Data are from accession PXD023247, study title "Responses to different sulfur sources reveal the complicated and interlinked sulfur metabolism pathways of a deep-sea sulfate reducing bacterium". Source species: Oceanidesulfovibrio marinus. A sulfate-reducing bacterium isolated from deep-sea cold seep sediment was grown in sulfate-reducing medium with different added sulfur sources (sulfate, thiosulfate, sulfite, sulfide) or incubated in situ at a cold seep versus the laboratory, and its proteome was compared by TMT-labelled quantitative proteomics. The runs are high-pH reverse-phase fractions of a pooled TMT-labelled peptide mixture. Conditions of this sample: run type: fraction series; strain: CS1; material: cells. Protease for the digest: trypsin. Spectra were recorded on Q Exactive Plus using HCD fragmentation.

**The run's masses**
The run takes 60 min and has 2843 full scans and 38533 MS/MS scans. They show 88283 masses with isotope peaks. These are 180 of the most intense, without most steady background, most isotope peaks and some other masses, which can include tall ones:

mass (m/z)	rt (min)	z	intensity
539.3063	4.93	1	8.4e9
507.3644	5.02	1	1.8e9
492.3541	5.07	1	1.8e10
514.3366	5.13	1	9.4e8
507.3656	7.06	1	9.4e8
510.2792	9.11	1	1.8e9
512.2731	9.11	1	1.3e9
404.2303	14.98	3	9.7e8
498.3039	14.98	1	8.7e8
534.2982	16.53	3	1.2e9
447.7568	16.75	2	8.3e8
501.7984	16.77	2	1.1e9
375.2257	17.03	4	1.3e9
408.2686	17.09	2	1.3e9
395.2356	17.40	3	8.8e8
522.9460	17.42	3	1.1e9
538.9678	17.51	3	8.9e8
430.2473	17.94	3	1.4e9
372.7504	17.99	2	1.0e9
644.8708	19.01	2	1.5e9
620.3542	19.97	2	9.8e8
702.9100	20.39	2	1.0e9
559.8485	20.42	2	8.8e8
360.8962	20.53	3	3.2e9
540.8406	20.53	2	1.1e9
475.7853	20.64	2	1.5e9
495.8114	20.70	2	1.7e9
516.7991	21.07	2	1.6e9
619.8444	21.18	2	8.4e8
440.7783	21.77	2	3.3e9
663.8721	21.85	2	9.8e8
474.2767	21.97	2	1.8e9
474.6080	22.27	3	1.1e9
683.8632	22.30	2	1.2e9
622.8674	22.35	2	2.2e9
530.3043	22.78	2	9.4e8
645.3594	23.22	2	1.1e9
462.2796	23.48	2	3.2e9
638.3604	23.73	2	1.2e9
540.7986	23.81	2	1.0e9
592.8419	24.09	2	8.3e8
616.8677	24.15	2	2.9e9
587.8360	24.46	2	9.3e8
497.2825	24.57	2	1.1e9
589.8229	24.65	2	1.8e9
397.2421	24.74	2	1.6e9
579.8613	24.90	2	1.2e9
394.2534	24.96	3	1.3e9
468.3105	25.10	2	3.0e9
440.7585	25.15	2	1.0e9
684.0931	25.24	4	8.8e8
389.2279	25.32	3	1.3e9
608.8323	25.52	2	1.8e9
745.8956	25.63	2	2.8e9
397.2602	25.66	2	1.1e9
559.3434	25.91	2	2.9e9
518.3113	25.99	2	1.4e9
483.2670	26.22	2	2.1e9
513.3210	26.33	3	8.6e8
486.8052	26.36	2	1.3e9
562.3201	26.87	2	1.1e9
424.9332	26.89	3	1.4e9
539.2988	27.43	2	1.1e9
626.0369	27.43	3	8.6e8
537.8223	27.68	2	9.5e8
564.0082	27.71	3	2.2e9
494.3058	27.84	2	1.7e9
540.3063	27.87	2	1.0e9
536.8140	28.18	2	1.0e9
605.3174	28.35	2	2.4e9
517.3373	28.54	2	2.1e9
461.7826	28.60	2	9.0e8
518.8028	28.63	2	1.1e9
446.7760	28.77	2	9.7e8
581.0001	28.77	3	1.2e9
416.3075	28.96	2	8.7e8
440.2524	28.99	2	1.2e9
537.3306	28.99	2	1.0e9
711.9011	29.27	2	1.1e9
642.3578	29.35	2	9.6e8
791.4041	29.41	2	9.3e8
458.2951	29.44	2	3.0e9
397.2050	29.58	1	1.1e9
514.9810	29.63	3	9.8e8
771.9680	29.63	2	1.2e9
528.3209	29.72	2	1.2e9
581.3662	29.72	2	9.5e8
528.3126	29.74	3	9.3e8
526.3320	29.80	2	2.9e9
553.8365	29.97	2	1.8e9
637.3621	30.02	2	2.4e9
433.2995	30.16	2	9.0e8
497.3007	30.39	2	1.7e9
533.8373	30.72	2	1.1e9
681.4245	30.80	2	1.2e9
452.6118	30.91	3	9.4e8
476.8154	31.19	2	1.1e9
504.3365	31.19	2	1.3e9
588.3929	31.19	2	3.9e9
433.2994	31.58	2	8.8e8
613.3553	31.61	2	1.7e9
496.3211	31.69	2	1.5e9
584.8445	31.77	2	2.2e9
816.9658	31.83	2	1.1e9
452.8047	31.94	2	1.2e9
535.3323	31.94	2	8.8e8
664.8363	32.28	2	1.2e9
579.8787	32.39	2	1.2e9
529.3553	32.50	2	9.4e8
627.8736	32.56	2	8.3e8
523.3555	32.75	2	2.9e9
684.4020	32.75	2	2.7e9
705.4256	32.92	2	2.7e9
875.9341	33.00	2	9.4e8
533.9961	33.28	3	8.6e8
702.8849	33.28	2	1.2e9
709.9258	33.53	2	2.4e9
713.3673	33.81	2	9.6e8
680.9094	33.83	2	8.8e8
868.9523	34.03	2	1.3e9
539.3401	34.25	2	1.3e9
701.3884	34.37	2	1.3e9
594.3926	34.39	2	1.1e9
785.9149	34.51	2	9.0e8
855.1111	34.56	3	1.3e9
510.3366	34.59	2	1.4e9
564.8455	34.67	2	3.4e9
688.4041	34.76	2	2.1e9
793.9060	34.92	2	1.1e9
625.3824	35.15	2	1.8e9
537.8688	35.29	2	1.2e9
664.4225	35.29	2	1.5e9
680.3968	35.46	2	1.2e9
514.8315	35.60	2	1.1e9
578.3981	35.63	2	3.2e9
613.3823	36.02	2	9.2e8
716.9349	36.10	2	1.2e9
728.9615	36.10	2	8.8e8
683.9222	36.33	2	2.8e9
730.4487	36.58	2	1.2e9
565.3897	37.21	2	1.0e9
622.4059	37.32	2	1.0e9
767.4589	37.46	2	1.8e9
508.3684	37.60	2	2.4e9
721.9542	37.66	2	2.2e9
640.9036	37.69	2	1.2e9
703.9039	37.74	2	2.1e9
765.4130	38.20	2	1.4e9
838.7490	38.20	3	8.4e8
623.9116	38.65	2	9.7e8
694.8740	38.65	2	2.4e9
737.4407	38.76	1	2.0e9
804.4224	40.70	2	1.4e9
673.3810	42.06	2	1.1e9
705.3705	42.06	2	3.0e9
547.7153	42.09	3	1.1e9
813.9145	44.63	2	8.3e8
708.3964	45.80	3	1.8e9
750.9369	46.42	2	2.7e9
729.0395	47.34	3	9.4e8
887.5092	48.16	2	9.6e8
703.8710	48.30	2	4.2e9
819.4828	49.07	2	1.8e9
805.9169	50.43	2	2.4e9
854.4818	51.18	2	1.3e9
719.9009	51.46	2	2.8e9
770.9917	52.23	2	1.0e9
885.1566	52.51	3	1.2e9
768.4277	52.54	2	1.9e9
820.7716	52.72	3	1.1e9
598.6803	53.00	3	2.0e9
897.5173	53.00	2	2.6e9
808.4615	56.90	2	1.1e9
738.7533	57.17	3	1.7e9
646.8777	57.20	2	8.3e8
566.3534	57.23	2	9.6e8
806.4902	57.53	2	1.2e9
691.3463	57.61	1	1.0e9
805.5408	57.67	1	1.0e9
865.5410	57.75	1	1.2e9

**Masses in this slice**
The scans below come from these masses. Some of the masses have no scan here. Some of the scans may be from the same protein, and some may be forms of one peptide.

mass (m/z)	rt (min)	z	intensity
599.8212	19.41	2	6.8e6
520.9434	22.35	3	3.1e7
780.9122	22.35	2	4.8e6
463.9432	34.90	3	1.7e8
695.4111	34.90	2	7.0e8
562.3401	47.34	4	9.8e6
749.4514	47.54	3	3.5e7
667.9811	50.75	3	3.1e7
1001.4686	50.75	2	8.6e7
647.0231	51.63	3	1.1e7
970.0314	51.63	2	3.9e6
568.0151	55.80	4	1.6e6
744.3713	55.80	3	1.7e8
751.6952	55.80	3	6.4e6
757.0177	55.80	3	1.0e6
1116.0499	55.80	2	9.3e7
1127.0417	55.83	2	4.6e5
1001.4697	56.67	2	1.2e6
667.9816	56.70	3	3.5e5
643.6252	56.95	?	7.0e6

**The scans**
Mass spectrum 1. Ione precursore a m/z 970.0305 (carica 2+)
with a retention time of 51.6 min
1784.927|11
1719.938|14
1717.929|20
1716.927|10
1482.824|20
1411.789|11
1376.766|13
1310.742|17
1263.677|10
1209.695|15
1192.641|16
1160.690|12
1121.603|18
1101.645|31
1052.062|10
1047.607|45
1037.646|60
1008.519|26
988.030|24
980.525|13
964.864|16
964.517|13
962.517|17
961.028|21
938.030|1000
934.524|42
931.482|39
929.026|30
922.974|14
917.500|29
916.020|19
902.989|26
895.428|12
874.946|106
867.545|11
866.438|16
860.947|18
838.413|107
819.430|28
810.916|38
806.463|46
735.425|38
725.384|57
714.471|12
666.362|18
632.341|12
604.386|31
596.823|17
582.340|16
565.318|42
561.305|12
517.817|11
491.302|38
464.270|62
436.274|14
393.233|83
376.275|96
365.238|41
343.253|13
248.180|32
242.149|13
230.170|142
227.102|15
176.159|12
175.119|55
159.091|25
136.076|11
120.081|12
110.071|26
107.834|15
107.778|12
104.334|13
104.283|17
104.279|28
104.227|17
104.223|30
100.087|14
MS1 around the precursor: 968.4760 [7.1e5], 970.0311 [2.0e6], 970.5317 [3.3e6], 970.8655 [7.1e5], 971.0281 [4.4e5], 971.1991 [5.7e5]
Top hit: [+229.1629]-YATTGDGILAALQLM[+15.9949]R
Confidence in the match: 0.99
Protein: Phosphoglucosamine mutase (glmM, A0ABX6NFN6)
Peak annotations: 938.03 prec-CH4SO(2+); 230.17 cleaved tag; 838.41 b6; 393.23 b1; 464.27 b2; 1037.65 y10-CH4SO; 175.12 y1; 565.32 b3; 365.24 a1; 1101.65 y10; 1008.52 b8; 961.03 prec-H2O(2+); 1482.82 y15-CH4SO; 666.36 b4; 1121.60 b9; 1310.74 y13-CH4SO; 1192.64 b10; 1209.70 y12-CH4SO; 436.27 a2; 980.53 a8; 1376.77 b12; 895.43 b7; 1411.79 y14-CH4SO; 136.08 imm. Y; 867.55 y8-CH4SO; 1263.68 b11

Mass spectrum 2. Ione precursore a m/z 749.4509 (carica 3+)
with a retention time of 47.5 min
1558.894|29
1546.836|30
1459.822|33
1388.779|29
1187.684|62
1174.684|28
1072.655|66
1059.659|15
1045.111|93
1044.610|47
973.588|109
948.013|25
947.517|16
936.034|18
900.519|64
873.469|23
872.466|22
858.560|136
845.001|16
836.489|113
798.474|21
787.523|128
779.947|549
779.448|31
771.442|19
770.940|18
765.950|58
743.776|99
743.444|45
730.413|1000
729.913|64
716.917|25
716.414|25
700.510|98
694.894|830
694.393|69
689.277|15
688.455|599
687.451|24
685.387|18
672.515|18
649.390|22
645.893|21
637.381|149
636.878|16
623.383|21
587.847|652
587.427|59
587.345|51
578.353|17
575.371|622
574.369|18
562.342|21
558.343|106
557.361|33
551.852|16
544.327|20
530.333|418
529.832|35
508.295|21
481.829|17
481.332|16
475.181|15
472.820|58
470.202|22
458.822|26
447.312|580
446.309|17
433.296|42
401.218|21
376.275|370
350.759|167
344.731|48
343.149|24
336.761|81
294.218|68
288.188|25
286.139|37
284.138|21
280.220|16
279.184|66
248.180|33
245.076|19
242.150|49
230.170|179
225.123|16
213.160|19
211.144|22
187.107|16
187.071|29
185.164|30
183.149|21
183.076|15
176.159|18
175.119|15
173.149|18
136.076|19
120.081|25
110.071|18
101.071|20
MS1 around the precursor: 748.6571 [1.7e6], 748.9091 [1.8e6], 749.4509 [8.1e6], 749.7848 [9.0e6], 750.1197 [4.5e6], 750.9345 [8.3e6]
Top hit: [+229.1629]-K[+229.1629]IPFDDVDAVIQAK[+229.1629]
Confidence in the match: 0.99
Protein: Phosphoglucosamine mutase (glmM, A0ABX6NFN6)
Peak annotations: 730.41 b9(2+); 694.89 b8(2+); 587.85 b6(2+); 575.37 y3; 688.46 y4; 447.31 y2; 779.95 b10(2+); 530.33 b5(2+); 376.28 y1; 230.17 cleaved tag; 350.76 b2(2+); 637.38 b7(2+); 858.56 y6; 787.52 y5; 836.49 b11(2+); 973.59 y7; 558.34 y3-NH3; 743.78 prec-NH3(3+); 700.51 b2; 294.22 b1(2+); 1072.66 y8; 900.52 b12(2+); 1187.68 y9; 587.43 b1; 472.82 b4(2+); 242.15 internal-IQ; 344.73 y4(2+); 743.44 prec-H2O(3+); 286.14 internal-VDA; 557.36 y3-H2O; 1459.82 b9; 1546.84 y12; 185.16 internal-VI-CO; 1388.78 b8; 1558.89 b10; 187.07 internal-DA; 1174.68 b6; 288.19 y3(2+); 120.08 imm. F; 211.14 internal-IP; 183.15 internal-IP-CO; 101.07 imm. Q; 771.44 b10-H2O(2+) iso1; 213.16 internal-VI; 672.52 a2; 936.03 b13(2+); 770.94 b10-H2O(2+); 689.28 internal-PFDDVD; 1059.66 b5; 475.18 internal-PFDD

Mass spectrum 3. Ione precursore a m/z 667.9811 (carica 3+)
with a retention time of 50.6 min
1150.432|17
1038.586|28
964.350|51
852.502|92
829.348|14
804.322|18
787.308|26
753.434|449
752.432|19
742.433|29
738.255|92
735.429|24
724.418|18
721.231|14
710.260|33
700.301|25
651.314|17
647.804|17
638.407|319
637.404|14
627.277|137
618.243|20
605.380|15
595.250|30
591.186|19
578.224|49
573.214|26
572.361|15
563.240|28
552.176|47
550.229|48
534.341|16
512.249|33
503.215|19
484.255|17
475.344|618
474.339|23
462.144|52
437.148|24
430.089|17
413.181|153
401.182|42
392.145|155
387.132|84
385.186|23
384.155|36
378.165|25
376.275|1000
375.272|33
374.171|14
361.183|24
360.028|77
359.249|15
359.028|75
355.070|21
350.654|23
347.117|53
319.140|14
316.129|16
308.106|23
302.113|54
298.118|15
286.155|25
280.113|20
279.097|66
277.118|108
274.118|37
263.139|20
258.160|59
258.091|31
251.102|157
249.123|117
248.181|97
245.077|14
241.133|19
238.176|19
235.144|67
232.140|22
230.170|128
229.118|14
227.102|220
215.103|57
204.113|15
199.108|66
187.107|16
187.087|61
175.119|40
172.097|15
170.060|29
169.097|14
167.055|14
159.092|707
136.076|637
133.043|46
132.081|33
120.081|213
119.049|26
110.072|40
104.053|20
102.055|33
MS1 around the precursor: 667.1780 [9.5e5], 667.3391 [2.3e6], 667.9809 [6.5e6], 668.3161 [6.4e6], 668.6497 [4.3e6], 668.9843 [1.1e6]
Top hit: FEDWC[+57.0215]PEWVDYVK[+229.1629]
Confidence in the match: 0.99
Protein: Sulfite reductase (tusE, A0A6P1ZFL0)
Peak annotations: 376.28 y1; 159.09 imm. W; 136.08 imm. Y; 475.34 y2; 753.43 y4; 638.41 y3; 227.10 internal-PE; 120.08 imm. F; 251.10 internal-DY-CO; 392.15 b3; 413.18 internal-PEW; 627.28 internal-PEWVD; 230.17 cleaved tag; 249.12 a2; 277.12 b2; 738.26 b5; 852.50 y5; 387.13 internal-C[+57.0215]PE; 235.14 internal-YV-CO; 199.11 internal-PE-CO; 279.10 internal-DY; 258.16 internal-WV-CO; 215.10 internal-VD; 302.11 internal-DW; 347.12 internal-WC[+57.0215]; 462.14 internal-DWC[+57.0215]; 964.35 b7; 578.22 b4; 550.23 a4; 133.04 imm. C(cam); 401.18 internal-WVD; 274.12 internal-DW-CO; 710.26 a5; 512.25 internal-PEWV; 102.06 imm. E; 258.09 internal-C[+57.0215]P; 1038.59 y6; 573.21 internal-WC[+57.0215]PE; 286.16 internal-WV; 378.17 internal-VDY; 735.43 y4-H2O; 263.14 internal-YV; 591.19 internal-EDWC[+57.0215]; 238.18 y2(2+); 1150.43 b8; 316.13 internal-EW; 187.11 internal-VD-CO; 359.25 y1-NH3; 298.12 internal-EW-H2O; 245.08 internal-ED

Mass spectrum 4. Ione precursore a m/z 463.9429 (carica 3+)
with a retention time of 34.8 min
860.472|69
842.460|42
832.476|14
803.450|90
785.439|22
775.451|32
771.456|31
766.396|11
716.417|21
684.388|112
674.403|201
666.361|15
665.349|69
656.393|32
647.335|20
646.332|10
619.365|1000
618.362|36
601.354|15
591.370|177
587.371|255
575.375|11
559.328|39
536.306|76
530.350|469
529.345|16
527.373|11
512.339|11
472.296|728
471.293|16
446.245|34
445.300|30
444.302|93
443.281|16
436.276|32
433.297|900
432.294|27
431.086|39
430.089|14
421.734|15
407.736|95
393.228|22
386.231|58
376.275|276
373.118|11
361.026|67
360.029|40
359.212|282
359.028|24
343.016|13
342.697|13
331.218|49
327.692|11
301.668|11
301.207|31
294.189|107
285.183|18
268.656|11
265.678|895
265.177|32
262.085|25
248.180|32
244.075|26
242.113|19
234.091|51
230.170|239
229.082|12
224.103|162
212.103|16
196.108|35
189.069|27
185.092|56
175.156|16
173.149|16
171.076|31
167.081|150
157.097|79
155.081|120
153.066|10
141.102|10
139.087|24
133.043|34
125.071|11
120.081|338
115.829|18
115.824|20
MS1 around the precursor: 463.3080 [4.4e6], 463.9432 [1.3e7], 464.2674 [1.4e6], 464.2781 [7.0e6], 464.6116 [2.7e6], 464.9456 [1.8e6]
Top hit: [+229.1629]-ELFPSGPGK[+229.1629]
Confidence in the match: 0.99
Protein: Sulfite reductase (tusE, A0A6P1ZFL0)
Peak annotations: 619.37 b3; 433.30 y2; 265.68 y3(2+); 472.30 b2; 530.35 y3; 120.08 imm. F; 359.21 b1; 376.28 y1; 587.37 y4; 230.17 cleaved tag; 674.40 y5; 591.37 a3; 224.10 internal-PSG-H2O; 167.08 internal-PS-H2O; 155.08 internal-GP; 294.19 y4(2+); 444.30 a2; 803.45 b5; 157.10 internal-PS-CO; 860.47 b6; 386.23 y6(2+); 185.09 internal-PS; 331.22 a1; 842.46 b6-H2O; 775.45 a5; 656.39 y5-H2O; 771.46 y6; 785.44 b5-H2O; 716.42 b4; 242.11 internal-PSG; 212.10 internal-GPG; 601.35 b3-H2O; 832.48 a6; 512.34 y3-H2O

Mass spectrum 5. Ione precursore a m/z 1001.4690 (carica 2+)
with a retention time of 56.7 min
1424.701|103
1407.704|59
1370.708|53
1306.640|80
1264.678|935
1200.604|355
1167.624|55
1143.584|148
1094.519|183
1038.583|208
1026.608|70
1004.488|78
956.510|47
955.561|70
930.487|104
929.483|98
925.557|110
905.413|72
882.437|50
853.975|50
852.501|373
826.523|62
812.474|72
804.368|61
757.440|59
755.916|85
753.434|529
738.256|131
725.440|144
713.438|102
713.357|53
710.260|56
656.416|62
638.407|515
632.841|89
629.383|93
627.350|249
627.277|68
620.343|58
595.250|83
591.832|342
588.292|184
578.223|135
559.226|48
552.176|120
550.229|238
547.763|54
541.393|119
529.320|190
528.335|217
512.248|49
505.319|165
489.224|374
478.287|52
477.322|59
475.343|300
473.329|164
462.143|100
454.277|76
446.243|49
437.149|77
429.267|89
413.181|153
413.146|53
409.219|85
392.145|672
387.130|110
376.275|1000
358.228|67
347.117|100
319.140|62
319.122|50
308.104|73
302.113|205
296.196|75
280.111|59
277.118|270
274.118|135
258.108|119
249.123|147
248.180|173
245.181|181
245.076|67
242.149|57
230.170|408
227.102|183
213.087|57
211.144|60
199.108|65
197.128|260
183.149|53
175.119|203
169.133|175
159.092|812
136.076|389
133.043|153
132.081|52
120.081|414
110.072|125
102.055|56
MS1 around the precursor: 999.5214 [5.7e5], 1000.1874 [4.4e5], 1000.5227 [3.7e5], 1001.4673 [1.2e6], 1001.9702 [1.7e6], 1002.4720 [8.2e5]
The same neutral mass as scan 3, in a different charge state, but 6 min later. The peaks in common include scan 3's b4, b5, y1, y2, y3, y4, y5 and y6.
Top hit: FEDWC[+57.0215]PEWVDYVK[+229.1629]
Confidence in the match: 0.99
Protein: Sulfite reductase (tusE, A0A6P1ZFL0)
Peak annotations: 376.28 y1; 1264.68 y8; 159.09 imm. W; 392.15 b3; 753.43 y4; 638.41 y3; 120.08 imm. F; 230.17 cleaved tag; 136.08 imm. Y; 852.50 y5; 475.34 y2; 277.12 b2; 550.23 a4; 1038.58 y6; 302.11 internal-DW; 227.10 internal-PE; 413.18 internal-PEW; 133.04 imm. C(cam); 249.12 a2; 274.12 internal-DW-CO; 578.22 b4; 738.26 b5; 387.13 internal-C[+57.0215]PE; 1424.70 y9; 347.12 internal-WC[+57.0215]; 462.14 internal-DWC[+57.0215]; 632.84 y8(2+); 627.28 internal-PEWVD; 245.08 internal-ED; 199.11 internal-PE-CO; 710.26 a5; 102.06 imm. E; 1167.62 y7; 319.12 internal-WC[+57.0215]-CO; 512.25 internal-PEWV

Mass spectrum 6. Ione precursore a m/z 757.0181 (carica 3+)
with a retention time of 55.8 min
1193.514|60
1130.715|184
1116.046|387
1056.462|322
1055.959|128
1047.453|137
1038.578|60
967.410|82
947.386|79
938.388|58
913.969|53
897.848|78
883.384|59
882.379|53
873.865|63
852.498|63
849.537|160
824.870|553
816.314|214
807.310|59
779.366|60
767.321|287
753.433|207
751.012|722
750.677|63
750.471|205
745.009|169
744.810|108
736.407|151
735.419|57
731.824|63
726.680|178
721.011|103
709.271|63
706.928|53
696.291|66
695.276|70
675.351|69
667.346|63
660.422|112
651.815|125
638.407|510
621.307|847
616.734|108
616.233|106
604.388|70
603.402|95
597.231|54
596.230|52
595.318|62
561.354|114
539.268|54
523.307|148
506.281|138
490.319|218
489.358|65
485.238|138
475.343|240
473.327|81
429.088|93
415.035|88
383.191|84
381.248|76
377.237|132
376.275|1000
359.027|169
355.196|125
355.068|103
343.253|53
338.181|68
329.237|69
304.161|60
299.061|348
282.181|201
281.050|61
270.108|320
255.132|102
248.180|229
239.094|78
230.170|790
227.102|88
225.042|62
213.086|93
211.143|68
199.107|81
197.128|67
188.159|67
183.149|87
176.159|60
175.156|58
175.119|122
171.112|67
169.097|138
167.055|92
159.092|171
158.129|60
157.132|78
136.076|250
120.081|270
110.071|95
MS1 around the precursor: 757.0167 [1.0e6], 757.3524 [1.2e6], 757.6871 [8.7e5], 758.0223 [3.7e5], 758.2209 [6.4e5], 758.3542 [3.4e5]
Relative to scan 5, this peptide measures about 267.11 Da heavier. Recurring here: scan 5's y1, y2, y3, y4, y5 and y6.
Top hit: [+229.1629]-FEDWC[+57.0215]PEWVDYVK[+229.1629] + a calcium ion in place of two protons (+37.947 Da) (site open)
Confidence in the match: 0.90
Protein: Sulfite reductase (tusE, A0A6P1ZFL0)
Peak annotations: 376.28 y1; 621.31 b3; 230.17 cleaved tag; 751.01 prec-H2O(3+); 824.87 y10(2+); 638.41 y3; 120.08 imm. F; 136.08 imm. Y; 475.34 y2; 753.43 y4; 159.09 imm. W; 736.41 y4-NH3; 506.28 b2; 377.24 b1; 651.82 y8(2+); 967.41 b5; 873.87 y11-NH3(2+); 852.50 y5; 731.82 y9(2+); 1038.58 y6; 938.39 y12-NH3(2+); 735.42 y4-H2O; 882.38 y11(2+)

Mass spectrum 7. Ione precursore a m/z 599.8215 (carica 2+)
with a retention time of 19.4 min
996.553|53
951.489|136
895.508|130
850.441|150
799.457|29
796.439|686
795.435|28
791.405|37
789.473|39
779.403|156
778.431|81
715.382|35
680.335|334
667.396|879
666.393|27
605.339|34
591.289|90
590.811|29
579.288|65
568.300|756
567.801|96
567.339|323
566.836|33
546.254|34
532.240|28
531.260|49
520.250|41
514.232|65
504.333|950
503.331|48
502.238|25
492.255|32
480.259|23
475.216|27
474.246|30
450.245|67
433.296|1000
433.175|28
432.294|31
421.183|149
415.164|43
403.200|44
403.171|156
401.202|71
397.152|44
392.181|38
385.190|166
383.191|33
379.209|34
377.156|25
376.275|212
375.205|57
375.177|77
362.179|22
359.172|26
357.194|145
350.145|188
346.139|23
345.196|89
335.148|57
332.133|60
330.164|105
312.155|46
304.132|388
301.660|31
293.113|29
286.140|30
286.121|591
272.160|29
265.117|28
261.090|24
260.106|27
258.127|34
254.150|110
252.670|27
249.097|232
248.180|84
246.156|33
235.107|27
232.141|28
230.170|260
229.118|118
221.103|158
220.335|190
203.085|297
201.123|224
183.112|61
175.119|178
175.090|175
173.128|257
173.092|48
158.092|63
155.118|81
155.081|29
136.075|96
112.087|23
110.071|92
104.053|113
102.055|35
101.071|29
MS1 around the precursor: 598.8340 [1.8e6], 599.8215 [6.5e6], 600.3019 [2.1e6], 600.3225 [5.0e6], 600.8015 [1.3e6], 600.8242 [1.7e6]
Top hit: MATVEYAGK[+229.1629]
Confidence in the match: 0.99
Protein: Sulfite reductase (tusE, A0A6P1ZFL0)
Peak annotations: 433.30 y2; 504.33 y3; 667.40 y4; 796.44 y5; 286.12 b3-H2O; 304.13 b3; 203.09 b2; 230.17 cleaved tag; 173.13 internal-TV-CO; 201.12 internal-TV; 376.28 y1; 175.09 a2; 385.19 b4-H2O; 895.51 y6; 229.12 internal-VE; 104.05 imm. M; 254.15 internal-ATV-H2O; 330.16 internal-TVE; 136.08 imm. Y; 778.43 y5-H2O; 401.20 internal-ATVE; 514.23 b5-H2O; 183.11 internal-TV-H2O; 375.21 a4; 996.55 y7; 173.09 internal-AT; 312.16 internal-TVE-H2O; 403.20 b4; 392.18 internal-VEY; 102.06 imm. E; 293.11 internal-EY; 272.16 internal-ATV; 155.08 internal-AT-H2O; 590.81 prec-H2O(2+); 532.24 b5; 265.12 internal-EY-CO; 235.11 internal-YA

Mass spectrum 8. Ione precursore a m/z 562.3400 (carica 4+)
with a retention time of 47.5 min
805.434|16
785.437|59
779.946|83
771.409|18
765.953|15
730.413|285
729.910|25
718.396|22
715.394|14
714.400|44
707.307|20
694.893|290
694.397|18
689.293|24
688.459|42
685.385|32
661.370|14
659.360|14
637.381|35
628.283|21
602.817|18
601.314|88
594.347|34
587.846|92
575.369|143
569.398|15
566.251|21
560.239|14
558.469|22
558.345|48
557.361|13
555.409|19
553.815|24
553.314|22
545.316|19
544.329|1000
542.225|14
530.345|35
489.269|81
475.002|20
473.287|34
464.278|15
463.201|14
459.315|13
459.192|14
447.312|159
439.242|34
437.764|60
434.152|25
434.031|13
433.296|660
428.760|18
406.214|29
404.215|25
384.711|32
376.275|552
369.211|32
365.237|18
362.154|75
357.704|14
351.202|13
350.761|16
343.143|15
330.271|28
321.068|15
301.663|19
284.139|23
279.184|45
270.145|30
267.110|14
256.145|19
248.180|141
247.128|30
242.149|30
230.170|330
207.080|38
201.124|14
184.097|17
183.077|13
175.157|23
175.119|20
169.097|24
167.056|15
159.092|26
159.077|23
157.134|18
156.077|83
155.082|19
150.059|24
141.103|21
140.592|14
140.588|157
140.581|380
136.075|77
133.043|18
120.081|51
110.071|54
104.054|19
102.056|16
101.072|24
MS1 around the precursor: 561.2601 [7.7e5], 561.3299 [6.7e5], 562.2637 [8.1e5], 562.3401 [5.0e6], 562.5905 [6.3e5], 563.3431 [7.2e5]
Same neutral mass as scan 2, at another charge and at about the same time. Recurring here: scan 2's b7(2+), b8(2+), b9(2+), b10(2+), y1, y2, y3 and y4.
Top hit: [+229.1629]-K[+229.1629]IPFDDVDAVIQAK[+229.1629]
Confidence in the match: 0.99
Protein: Phosphoglucosamine mutase (glmM, A0ABX6NFN6)
Peak annotations: 376.28 y1; 230.17 cleaved tag; 694.89 b8(2+); 730.41 b9(2+); 447.31 y2; 575.37 y3; 587.85 b6(2+); 779.95 b10(2+); 120.08 imm. F; 558.35 y3-NH3; 688.46 y4; 637.38 b7(2+); 594.35 y9(2+); 101.07 imm. Q; 350.76 b2(2+); 557.36 y3-H2O

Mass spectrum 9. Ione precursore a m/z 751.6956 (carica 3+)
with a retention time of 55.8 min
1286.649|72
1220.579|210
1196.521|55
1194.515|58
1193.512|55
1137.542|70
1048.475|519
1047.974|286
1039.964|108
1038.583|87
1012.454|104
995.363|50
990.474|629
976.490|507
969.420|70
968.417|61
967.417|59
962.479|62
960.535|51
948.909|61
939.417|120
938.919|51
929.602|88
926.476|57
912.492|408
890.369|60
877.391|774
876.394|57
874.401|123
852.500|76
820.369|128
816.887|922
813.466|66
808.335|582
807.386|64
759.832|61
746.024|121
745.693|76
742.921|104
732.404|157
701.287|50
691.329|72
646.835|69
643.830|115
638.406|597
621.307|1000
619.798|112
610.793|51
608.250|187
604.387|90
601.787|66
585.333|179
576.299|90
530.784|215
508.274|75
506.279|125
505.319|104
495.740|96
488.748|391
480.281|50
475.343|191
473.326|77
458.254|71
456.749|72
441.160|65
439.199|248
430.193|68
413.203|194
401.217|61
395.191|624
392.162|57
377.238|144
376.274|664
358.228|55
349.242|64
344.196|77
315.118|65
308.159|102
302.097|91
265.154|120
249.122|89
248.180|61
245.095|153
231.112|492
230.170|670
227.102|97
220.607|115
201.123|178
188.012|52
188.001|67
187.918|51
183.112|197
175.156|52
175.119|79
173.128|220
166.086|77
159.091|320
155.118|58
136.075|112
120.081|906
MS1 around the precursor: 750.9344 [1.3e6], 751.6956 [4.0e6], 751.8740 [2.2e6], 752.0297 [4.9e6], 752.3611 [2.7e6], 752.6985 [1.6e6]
Compared with scan 5, the neutral mass is about 251.14 Da heavier. The peaks in common include that scan's y1, y2, y3, y5 and y6.
Top hit: [+229.1629]-FEDWC[+57.0215]PEWVDYVK[+229.1629] and a sodium ion in place of a proton (+21.982 Da), position not fixed by the fragments
Confidence in the match: 0.90
Protein: Sulfite reductase (tusE, A0A6P1ZFL0)
Peak annotations: 621.31 b3; 816.89 y10(2+); 120.08 imm. F; 230.17 cleaved tag; 376.27 y1; 638.41 y3; 159.09 imm. W; 475.34 y2; 377.24 b1; 506.28 b2; 874.40 y11(2+); 746.02 prec-NH3(3+); 939.42 a5; 643.83 y8(2+); 136.08 imm. Y; 1038.58 y6; 745.69 prec-H2O(3+); 852.50 y5; 1286.65 y8; 969.42 b5 iso2; 349.24 a1; 807.39 b4; 968.42 b5 iso1; 967.42 b5; 938.92 y12(2+)

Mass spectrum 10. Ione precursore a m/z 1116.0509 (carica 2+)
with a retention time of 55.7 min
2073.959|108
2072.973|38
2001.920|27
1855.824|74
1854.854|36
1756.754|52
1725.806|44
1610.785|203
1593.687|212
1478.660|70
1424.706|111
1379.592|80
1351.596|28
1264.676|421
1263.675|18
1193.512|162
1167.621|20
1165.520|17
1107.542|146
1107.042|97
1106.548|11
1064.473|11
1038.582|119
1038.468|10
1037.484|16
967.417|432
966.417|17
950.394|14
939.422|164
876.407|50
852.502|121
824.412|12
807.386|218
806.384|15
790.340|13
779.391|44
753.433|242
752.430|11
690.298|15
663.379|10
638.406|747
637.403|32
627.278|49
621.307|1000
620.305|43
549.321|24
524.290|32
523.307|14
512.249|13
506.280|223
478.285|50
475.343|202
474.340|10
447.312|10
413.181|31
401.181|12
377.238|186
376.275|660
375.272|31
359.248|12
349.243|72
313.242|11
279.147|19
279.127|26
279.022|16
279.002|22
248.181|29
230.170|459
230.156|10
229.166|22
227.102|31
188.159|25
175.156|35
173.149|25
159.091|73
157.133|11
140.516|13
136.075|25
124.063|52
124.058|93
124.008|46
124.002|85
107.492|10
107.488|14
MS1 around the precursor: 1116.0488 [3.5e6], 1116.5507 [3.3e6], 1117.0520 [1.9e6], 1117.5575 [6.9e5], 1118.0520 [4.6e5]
Against scan 5, the neutral mass is about 229.16 Da heavier. Recurring here: that scan's y2, y3, y4, y5, y6, y7, y8 and y9. Moved by the same mass: that scan's b2 to 506.28, b3 to 621.31, b4 to 807.39, b5 to 967.42.
Top hit: [+229.1629]-FEDWC[+57.0215]PEWVDYVK[+229.1629]
Confidence in the match: 0.99
Protein: Sulfite reductase (tusE, A0A6P1ZFL0)
Peak annotations: 621.31 b3; 638.41 y3; 376.28 y1; 230.17 cleaved tag; 967.42 b5; 1264.68 y8; 753.43 y4; 506.28 b2; 807.39 b4; 1593.69 b10; 1610.79 y10; 475.34 y2; 377.24 b1; 939.42 a5; 1193.51 b7; 1107.54 prec-NH3(2+); 852.50 y5; 1038.58 y6; 1424.71 y9; 1107.04 prec-H2O(2+); 1379.59 b8; 1855.82 b12; 159.09 imm. W; 349.24 a1; 1478.66 b9; 1756.75 b11; 478.29 a2; 627.28 internal-PEWVD; 779.39 a4; 1725.81 y11; 1854.85 y12; 227.10 internal-PE; 413.18 internal-PEW; 1351.60 a8; 136.08 imm. Y; 1167.62 y7; 1165.52 a7; 512.25 internal-PEWV; 790.34 internal-PEWVDY; 401.18 internal-WVD; 359.25 y1-NH3; 1064.47 b6

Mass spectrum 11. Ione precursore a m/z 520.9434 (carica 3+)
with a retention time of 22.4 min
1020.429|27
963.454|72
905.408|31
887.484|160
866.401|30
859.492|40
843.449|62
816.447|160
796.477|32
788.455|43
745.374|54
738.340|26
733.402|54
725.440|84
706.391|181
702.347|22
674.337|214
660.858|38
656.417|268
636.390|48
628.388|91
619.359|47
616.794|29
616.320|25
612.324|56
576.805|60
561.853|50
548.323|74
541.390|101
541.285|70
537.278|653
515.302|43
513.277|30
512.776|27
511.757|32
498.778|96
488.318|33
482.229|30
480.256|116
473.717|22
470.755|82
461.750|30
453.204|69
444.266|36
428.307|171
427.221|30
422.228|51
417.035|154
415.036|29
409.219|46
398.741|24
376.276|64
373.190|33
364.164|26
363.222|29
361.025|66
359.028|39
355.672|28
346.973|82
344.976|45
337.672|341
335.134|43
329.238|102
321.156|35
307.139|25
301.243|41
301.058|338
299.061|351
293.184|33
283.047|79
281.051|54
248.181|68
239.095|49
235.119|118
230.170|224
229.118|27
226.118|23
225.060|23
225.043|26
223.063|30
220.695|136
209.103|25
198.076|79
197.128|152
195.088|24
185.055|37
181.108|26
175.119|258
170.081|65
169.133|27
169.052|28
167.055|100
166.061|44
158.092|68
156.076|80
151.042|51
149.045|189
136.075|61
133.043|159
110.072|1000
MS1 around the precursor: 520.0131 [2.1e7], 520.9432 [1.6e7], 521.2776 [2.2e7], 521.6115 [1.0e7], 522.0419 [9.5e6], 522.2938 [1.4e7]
Top hit: [+229.1629]-VVLDC[+57.0215]AHGAAYR
Confidence in the match: 0.99
Protein: Phosphoglucosamine mutase (glmM, A0ABX6NFN6)
Peak annotations: 110.07 imm. H; 537.28 y5; 337.67 y6(2+); 656.42 b4; 175.12 y1; 230.17 cleaved tag; 674.34 y6; 428.31 b2; 887.48 b6; 816.45 b5; 133.04 imm. C(cam); 480.26 y4; 329.24 b1; 541.39 b3; 541.29 b8(2+); 453.20 y8(2+); 158.09 y1-NH3; 136.08 imm. Y; 576.81 b9(2+); 612.32 b10(2+); 745.37 y7; 409.22 y3; 788.46 a5; 301.24 a1; 859.49 a6; 321.16 y2-NH3; 373.19 y7(2+); 905.41 y8; 513.28 b7(2+) iso1; 616.79 y11(2+); 512.78 b7(2+); 1020.43 y9; 229.12 internal-LD; 181.11 internal-AH-CO; 209.10 internal-AH; 195.09 internal-HG

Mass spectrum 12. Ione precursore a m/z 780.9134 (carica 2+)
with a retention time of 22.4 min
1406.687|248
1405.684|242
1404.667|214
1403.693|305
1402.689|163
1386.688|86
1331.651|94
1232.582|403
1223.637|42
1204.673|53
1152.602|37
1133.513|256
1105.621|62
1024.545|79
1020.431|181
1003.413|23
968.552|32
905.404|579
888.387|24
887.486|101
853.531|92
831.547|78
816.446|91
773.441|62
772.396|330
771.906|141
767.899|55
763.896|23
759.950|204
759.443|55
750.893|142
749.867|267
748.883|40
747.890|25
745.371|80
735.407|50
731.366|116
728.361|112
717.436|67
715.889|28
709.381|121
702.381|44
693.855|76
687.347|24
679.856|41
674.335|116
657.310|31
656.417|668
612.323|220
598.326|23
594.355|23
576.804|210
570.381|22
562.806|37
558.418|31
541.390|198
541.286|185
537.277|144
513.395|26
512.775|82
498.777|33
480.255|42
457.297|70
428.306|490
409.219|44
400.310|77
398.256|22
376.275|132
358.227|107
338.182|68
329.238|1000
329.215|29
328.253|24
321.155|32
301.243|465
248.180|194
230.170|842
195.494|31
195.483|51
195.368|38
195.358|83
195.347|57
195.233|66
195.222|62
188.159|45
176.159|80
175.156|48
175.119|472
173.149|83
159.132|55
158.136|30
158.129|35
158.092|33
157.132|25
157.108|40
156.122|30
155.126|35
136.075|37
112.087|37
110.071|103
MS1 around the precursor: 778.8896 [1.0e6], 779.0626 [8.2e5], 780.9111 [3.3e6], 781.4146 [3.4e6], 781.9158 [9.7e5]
Same neutral mass as scan 11, in a different charge state and at about the same time. Shared peaks include scan 11's y1, y3, y4, y5, y6, y7, y8 and y9.
Top hit: [+229.1629]-VVLDC[+57.0215]AHGAAYR
Confidence in the match: 0.99
Protein: Phosphoglucosamine mutase (glmM, A0ABX6NFN6)
Peak annotations: 329.24 b1; 230.17 cleaved tag; 656.42 b4; 905.40 y8; 428.31 b2; 175.12 y1; 301.24 a1; 1232.58 y11; 772.40 prec-NH3(2+); 1133.51 y10; 612.32 b10(2+); 576.80 b9(2+); 541.39 b3; 541.29 b8(2+); 1020.43 y9; 537.28 y5; 771.91 prec-H2O(2+); 674.34 y6; 110.07 imm. H; 887.49 b6; 816.45 b5; 512.78 b7(2+); 745.37 y7; 1024.55 b7; 400.31 a2; 693.86 b11(2+); 338.18 y2; 409.22 y3; 480.26 y4; 1223.64 b10; 157.11 y1-H2O; 136.08 imm. Y; 112.09 imm. R-NH3; 1152.60 b9; 158.09 y1-NH3; 321.16 y2-NH3; 657.31 y6-NH3; 513.40 a3; 1003.41 y9-NH3

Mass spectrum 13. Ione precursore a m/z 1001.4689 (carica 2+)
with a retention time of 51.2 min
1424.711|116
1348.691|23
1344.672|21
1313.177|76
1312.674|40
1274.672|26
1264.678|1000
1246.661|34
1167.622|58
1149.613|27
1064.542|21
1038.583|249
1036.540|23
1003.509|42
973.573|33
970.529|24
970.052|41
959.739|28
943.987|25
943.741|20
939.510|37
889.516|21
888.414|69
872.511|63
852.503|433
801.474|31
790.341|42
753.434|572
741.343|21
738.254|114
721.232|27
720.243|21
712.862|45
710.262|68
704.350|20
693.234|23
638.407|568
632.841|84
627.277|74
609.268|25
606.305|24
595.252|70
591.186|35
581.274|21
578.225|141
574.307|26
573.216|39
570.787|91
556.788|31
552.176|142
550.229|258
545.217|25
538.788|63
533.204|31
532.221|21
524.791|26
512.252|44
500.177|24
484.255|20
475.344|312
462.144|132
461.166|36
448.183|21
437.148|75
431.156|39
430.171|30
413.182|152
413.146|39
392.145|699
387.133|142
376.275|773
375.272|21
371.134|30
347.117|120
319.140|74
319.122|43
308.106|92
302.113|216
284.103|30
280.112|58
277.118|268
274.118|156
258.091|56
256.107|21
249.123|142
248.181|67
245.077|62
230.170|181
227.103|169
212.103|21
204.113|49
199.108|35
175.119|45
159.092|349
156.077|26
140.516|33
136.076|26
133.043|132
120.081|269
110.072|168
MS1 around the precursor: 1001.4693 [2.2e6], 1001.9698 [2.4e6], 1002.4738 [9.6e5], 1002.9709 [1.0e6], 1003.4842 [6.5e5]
The same precursor as scan 5, but 6 min earlier. Recurring here: scan 5's y3, y4, y5, y6, y7, y8, y8(2+) and y9.
Top hit: FEDWC[+57.0215]PEWVDYVK[+229.1629]
Confidence in the match: 0.99
Protein: Sulfite reductase (tusE, A0A6P1ZFL0)
Peak annotations: 1264.68 y8; 376.28 y1; 392.15 b3; 753.43 y4; 638.41 y3; 852.50 y5; 159.09 imm. W; 475.34 y2; 120.08 imm. F; 277.12 b2; 550.23 a4; 1038.58 y6; 302.11 internal-DW; 230.17 cleaved tag; 227.10 internal-PE; 274.12 internal-DW-CO; 413.18 internal-PEW; 387.13 internal-C[+57.0215]PE; 249.12 a2; 578.23 b4; 462.14 internal-DWC[+57.0215]; 133.04 imm. C(cam); 347.12 internal-WC[+57.0215]; 1424.71 y9; 738.25 b5; 632.84 y8(2+); 627.28 internal-PEWVD; 710.26 a5; 245.08 internal-ED; 1167.62 y7; 258.09 internal-C[+57.0215]P; 712.86 y9(2+); 512.25 internal-PEWV; 319.12 internal-WC[+57.0215]-CO; 790.34 internal-PEWVDY; 573.22 internal-WC[+57.0215]PE; 431.16 internal-EDW; 413.15 internal-EDW-H2O; 591.19 internal-EDWC[+57.0215]; 199.11 internal-PE-CO; 1246.66 y8-H2O; 1149.61 y7-H2O; 136.08 imm. Y; 720.24 b5-H2O; 704.35 y9-NH3(2+)

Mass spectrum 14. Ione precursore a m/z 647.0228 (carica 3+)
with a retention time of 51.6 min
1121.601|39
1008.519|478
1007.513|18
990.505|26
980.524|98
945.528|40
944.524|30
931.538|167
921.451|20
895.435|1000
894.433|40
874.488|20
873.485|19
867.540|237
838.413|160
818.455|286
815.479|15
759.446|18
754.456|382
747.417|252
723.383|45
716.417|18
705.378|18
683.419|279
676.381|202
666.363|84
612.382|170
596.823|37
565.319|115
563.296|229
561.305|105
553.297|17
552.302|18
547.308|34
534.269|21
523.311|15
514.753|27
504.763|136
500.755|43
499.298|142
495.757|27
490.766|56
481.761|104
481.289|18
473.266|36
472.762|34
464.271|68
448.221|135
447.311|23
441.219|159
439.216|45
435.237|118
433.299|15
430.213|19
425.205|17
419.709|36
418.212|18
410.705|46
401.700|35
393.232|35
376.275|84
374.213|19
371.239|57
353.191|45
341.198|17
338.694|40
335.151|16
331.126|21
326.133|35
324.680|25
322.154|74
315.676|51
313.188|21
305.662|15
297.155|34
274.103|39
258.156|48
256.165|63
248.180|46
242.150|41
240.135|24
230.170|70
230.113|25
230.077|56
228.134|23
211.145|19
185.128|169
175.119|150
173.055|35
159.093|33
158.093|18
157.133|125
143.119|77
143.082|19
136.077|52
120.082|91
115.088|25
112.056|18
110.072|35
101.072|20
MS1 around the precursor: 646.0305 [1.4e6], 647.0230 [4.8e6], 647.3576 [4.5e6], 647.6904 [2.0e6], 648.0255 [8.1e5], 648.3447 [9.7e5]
Same neutral mass as scan 1, in a different charge state and at about the same time. Shared peaks include scan 1's b2, b3, b4, b6, b7, b8, b9 and y1.
Top hit: [+229.1629]-YATTGDGILAALQLM[+15.9949]R
Confidence in the match: 0.99
Protein: Phosphoglucosamine mutase (glmM, A0ABX6NFN6)
Peak annotations: 895.44 b7; 1008.52 b8; 754.46 y7-CH4SO; 818.46 y7; 683.42 y6-CH4SO; 747.42 y6; 867.54 y8-CH4SO; 563.30 y4; 676.38 y5; 612.38 y5-CH4SO; 185.13 internal-LA; 931.54 y8; 838.41 b6; 175.12 y1; 499.30 y4-CH4SO; 157.13 internal-LA-CO; 435.24 y3; 565.32 b3; 980.52 a8; 666.36 b4; 322.15 y2; 230.17 cleaved tag; 464.27 b2; 256.17 internal-LAA; 371.24 y3-CH4SO; 230.08 internal-GDG; 136.08 imm. Y; 258.16 y2-CH4SO; 723.38 b5; 242.15 internal-LQ; 338.69 y5(2+); 1121.60 b9; 274.10 internal-TGD; 393.23 b1; 173.06 internal-GD; 547.31 b3-H2O; 990.51 b8-H2O; 115.09 internal-AA-CO; 331.13 internal-TGDG; 313.19 internal-ALQ; 101.07 imm. Q; 143.08 internal-AA; 374.21 y6(2+); 705.38 b5-H2O; 158.09 y1-NH3; 418.21 y3-NH3

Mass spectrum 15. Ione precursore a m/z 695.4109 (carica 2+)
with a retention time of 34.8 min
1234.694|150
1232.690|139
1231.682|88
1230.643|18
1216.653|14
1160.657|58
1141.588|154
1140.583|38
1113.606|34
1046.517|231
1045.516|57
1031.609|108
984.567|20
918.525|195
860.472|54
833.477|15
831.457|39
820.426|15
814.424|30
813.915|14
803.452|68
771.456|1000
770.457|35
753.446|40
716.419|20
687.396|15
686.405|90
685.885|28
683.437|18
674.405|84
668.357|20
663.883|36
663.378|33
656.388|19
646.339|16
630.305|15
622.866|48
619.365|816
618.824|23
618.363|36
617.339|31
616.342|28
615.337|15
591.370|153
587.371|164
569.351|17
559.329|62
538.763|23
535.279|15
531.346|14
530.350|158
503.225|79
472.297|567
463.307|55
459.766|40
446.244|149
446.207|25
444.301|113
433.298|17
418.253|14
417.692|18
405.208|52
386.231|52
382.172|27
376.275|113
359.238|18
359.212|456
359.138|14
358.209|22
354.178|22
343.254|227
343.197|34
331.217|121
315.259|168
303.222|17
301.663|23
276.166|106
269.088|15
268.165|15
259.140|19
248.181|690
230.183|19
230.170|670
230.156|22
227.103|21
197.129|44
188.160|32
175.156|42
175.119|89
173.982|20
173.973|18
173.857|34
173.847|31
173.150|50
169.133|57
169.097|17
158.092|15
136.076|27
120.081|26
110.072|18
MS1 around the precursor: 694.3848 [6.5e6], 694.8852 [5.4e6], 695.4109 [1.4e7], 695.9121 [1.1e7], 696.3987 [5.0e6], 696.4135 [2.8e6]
The same neutral mass as scan 4, at another charge and at about the same time. Shared peaks include that scan's b6, y1, y2, y3, y4, y5, y6 and y6(2+).
Top hit: [+229.1629]-ELFPSGPGK[+229.1629]
Confidence in the match: 0.99
Protein: Sulfite reductase (tusE, A0A6P1ZFL0)
Peak annotations: 771.46 y6; 619.37 b3; 230.17 cleaved tag; 472.30 b2; 359.21 b1; 918.53 y7; 587.37 y4; 530.35 y3; 591.37 a3; 331.22 a1; 444.30 a2; 376.28 y1; 1031.61 y8; 686.41 prec-H2O(2+); 674.41 y5; 803.45 b5; 860.47 b6; 386.23 y6(2+); 459.77 y7(2+); 753.45 y6-H2O; 120.08 imm. F; 716.42 b4; 656.39 y5-H2O; 433.30 y2

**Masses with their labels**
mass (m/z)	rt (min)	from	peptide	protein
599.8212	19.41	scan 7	MATVEYAGK[+229.1629]	tusE
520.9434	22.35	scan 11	[+229.1629]-VVLDC[+57.0215]AHGAAYR	glmM
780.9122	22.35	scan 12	[+229.1629]-VVLDC[+57.0215]AHGAAYR	glmM
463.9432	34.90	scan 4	[+229.1629]-ELFPSGPGK[+229.1629]	tusE
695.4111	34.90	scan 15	[+229.1629]-ELFPSGPGK[+229.1629]	tusE
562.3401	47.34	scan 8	[+229.1629]-K[+229.1629]IPFDDVDAVIQAK[+229.1629]	glmM
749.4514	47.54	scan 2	[+229.1629]-K[+229.1629]IPFDDVDAVIQAK[+229.1629]	glmM
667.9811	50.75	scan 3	FEDWC[+57.0215]PEWVDYVK[+229.1629]	tusE
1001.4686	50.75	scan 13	FEDWC[+57.0215]PEWVDYVK[+229.1629]	tusE
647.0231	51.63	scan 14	[+229.1629]-YATTGDGILAALQLM[+15.9949]R	glmM
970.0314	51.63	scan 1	[+229.1629]-YATTGDGILAALQLM[+15.9949]R	glmM
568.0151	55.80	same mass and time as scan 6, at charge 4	[+229.1629]-FEDWC[+57.0215]PEWVDYVK[+229.1629], carrying a calcium ion in place of two protons (+37.947 Da) at an undetermined site	tusE
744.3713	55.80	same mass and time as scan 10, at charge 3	[+229.1629]-FEDWC[+57.0215]PEWVDYVK[+229.1629]	tusE
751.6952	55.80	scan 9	[+229.1629]-FEDWC[+57.0215]PEWVDYVK[+229.1629] plus a sodium ion in place of a proton (+21.982 Da), site not determined	tusE
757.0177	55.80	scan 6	[+229.1629]-FEDWC[+57.0215]PEWVDYVK[+229.1629] and a calcium ion in place of two protons (+37.947 Da), position not fixed by the fragments	tusE
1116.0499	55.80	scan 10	[+229.1629]-FEDWC[+57.0215]PEWVDYVK[+229.1629]	tusE
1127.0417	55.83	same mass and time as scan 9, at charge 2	[+229.1629]-FEDWC[+57.0215]PEWVDYVK[+229.1629] and a sodium ion in place of a proton (+21.982 Da), position not fixed by the fragments	tusE
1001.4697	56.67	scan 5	FEDWC[+57.0215]PEWVDYVK[+229.1629]	tusE
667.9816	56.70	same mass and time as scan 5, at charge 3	FEDWC[+57.0215]PEWVDYVK[+229.1629]	tusE
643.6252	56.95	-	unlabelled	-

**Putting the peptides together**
- Scans 1, 2, 8, 11, 12 and 14: 3 peptides of Phosphoglucosamine mutase (glmM, A0ABX6NFN6). These scans cover residues 180-191, 339-354 and 385-398 of its 450 residues.
- Scans 3, 4, 5, 6, 7, 9, 10, 13 and 15: 3 peptides of Sulfite reductase (tusE, A0A6P1ZFL0). These scans cover residues 1-9, 22-34 and 82-90 of its 105 residues.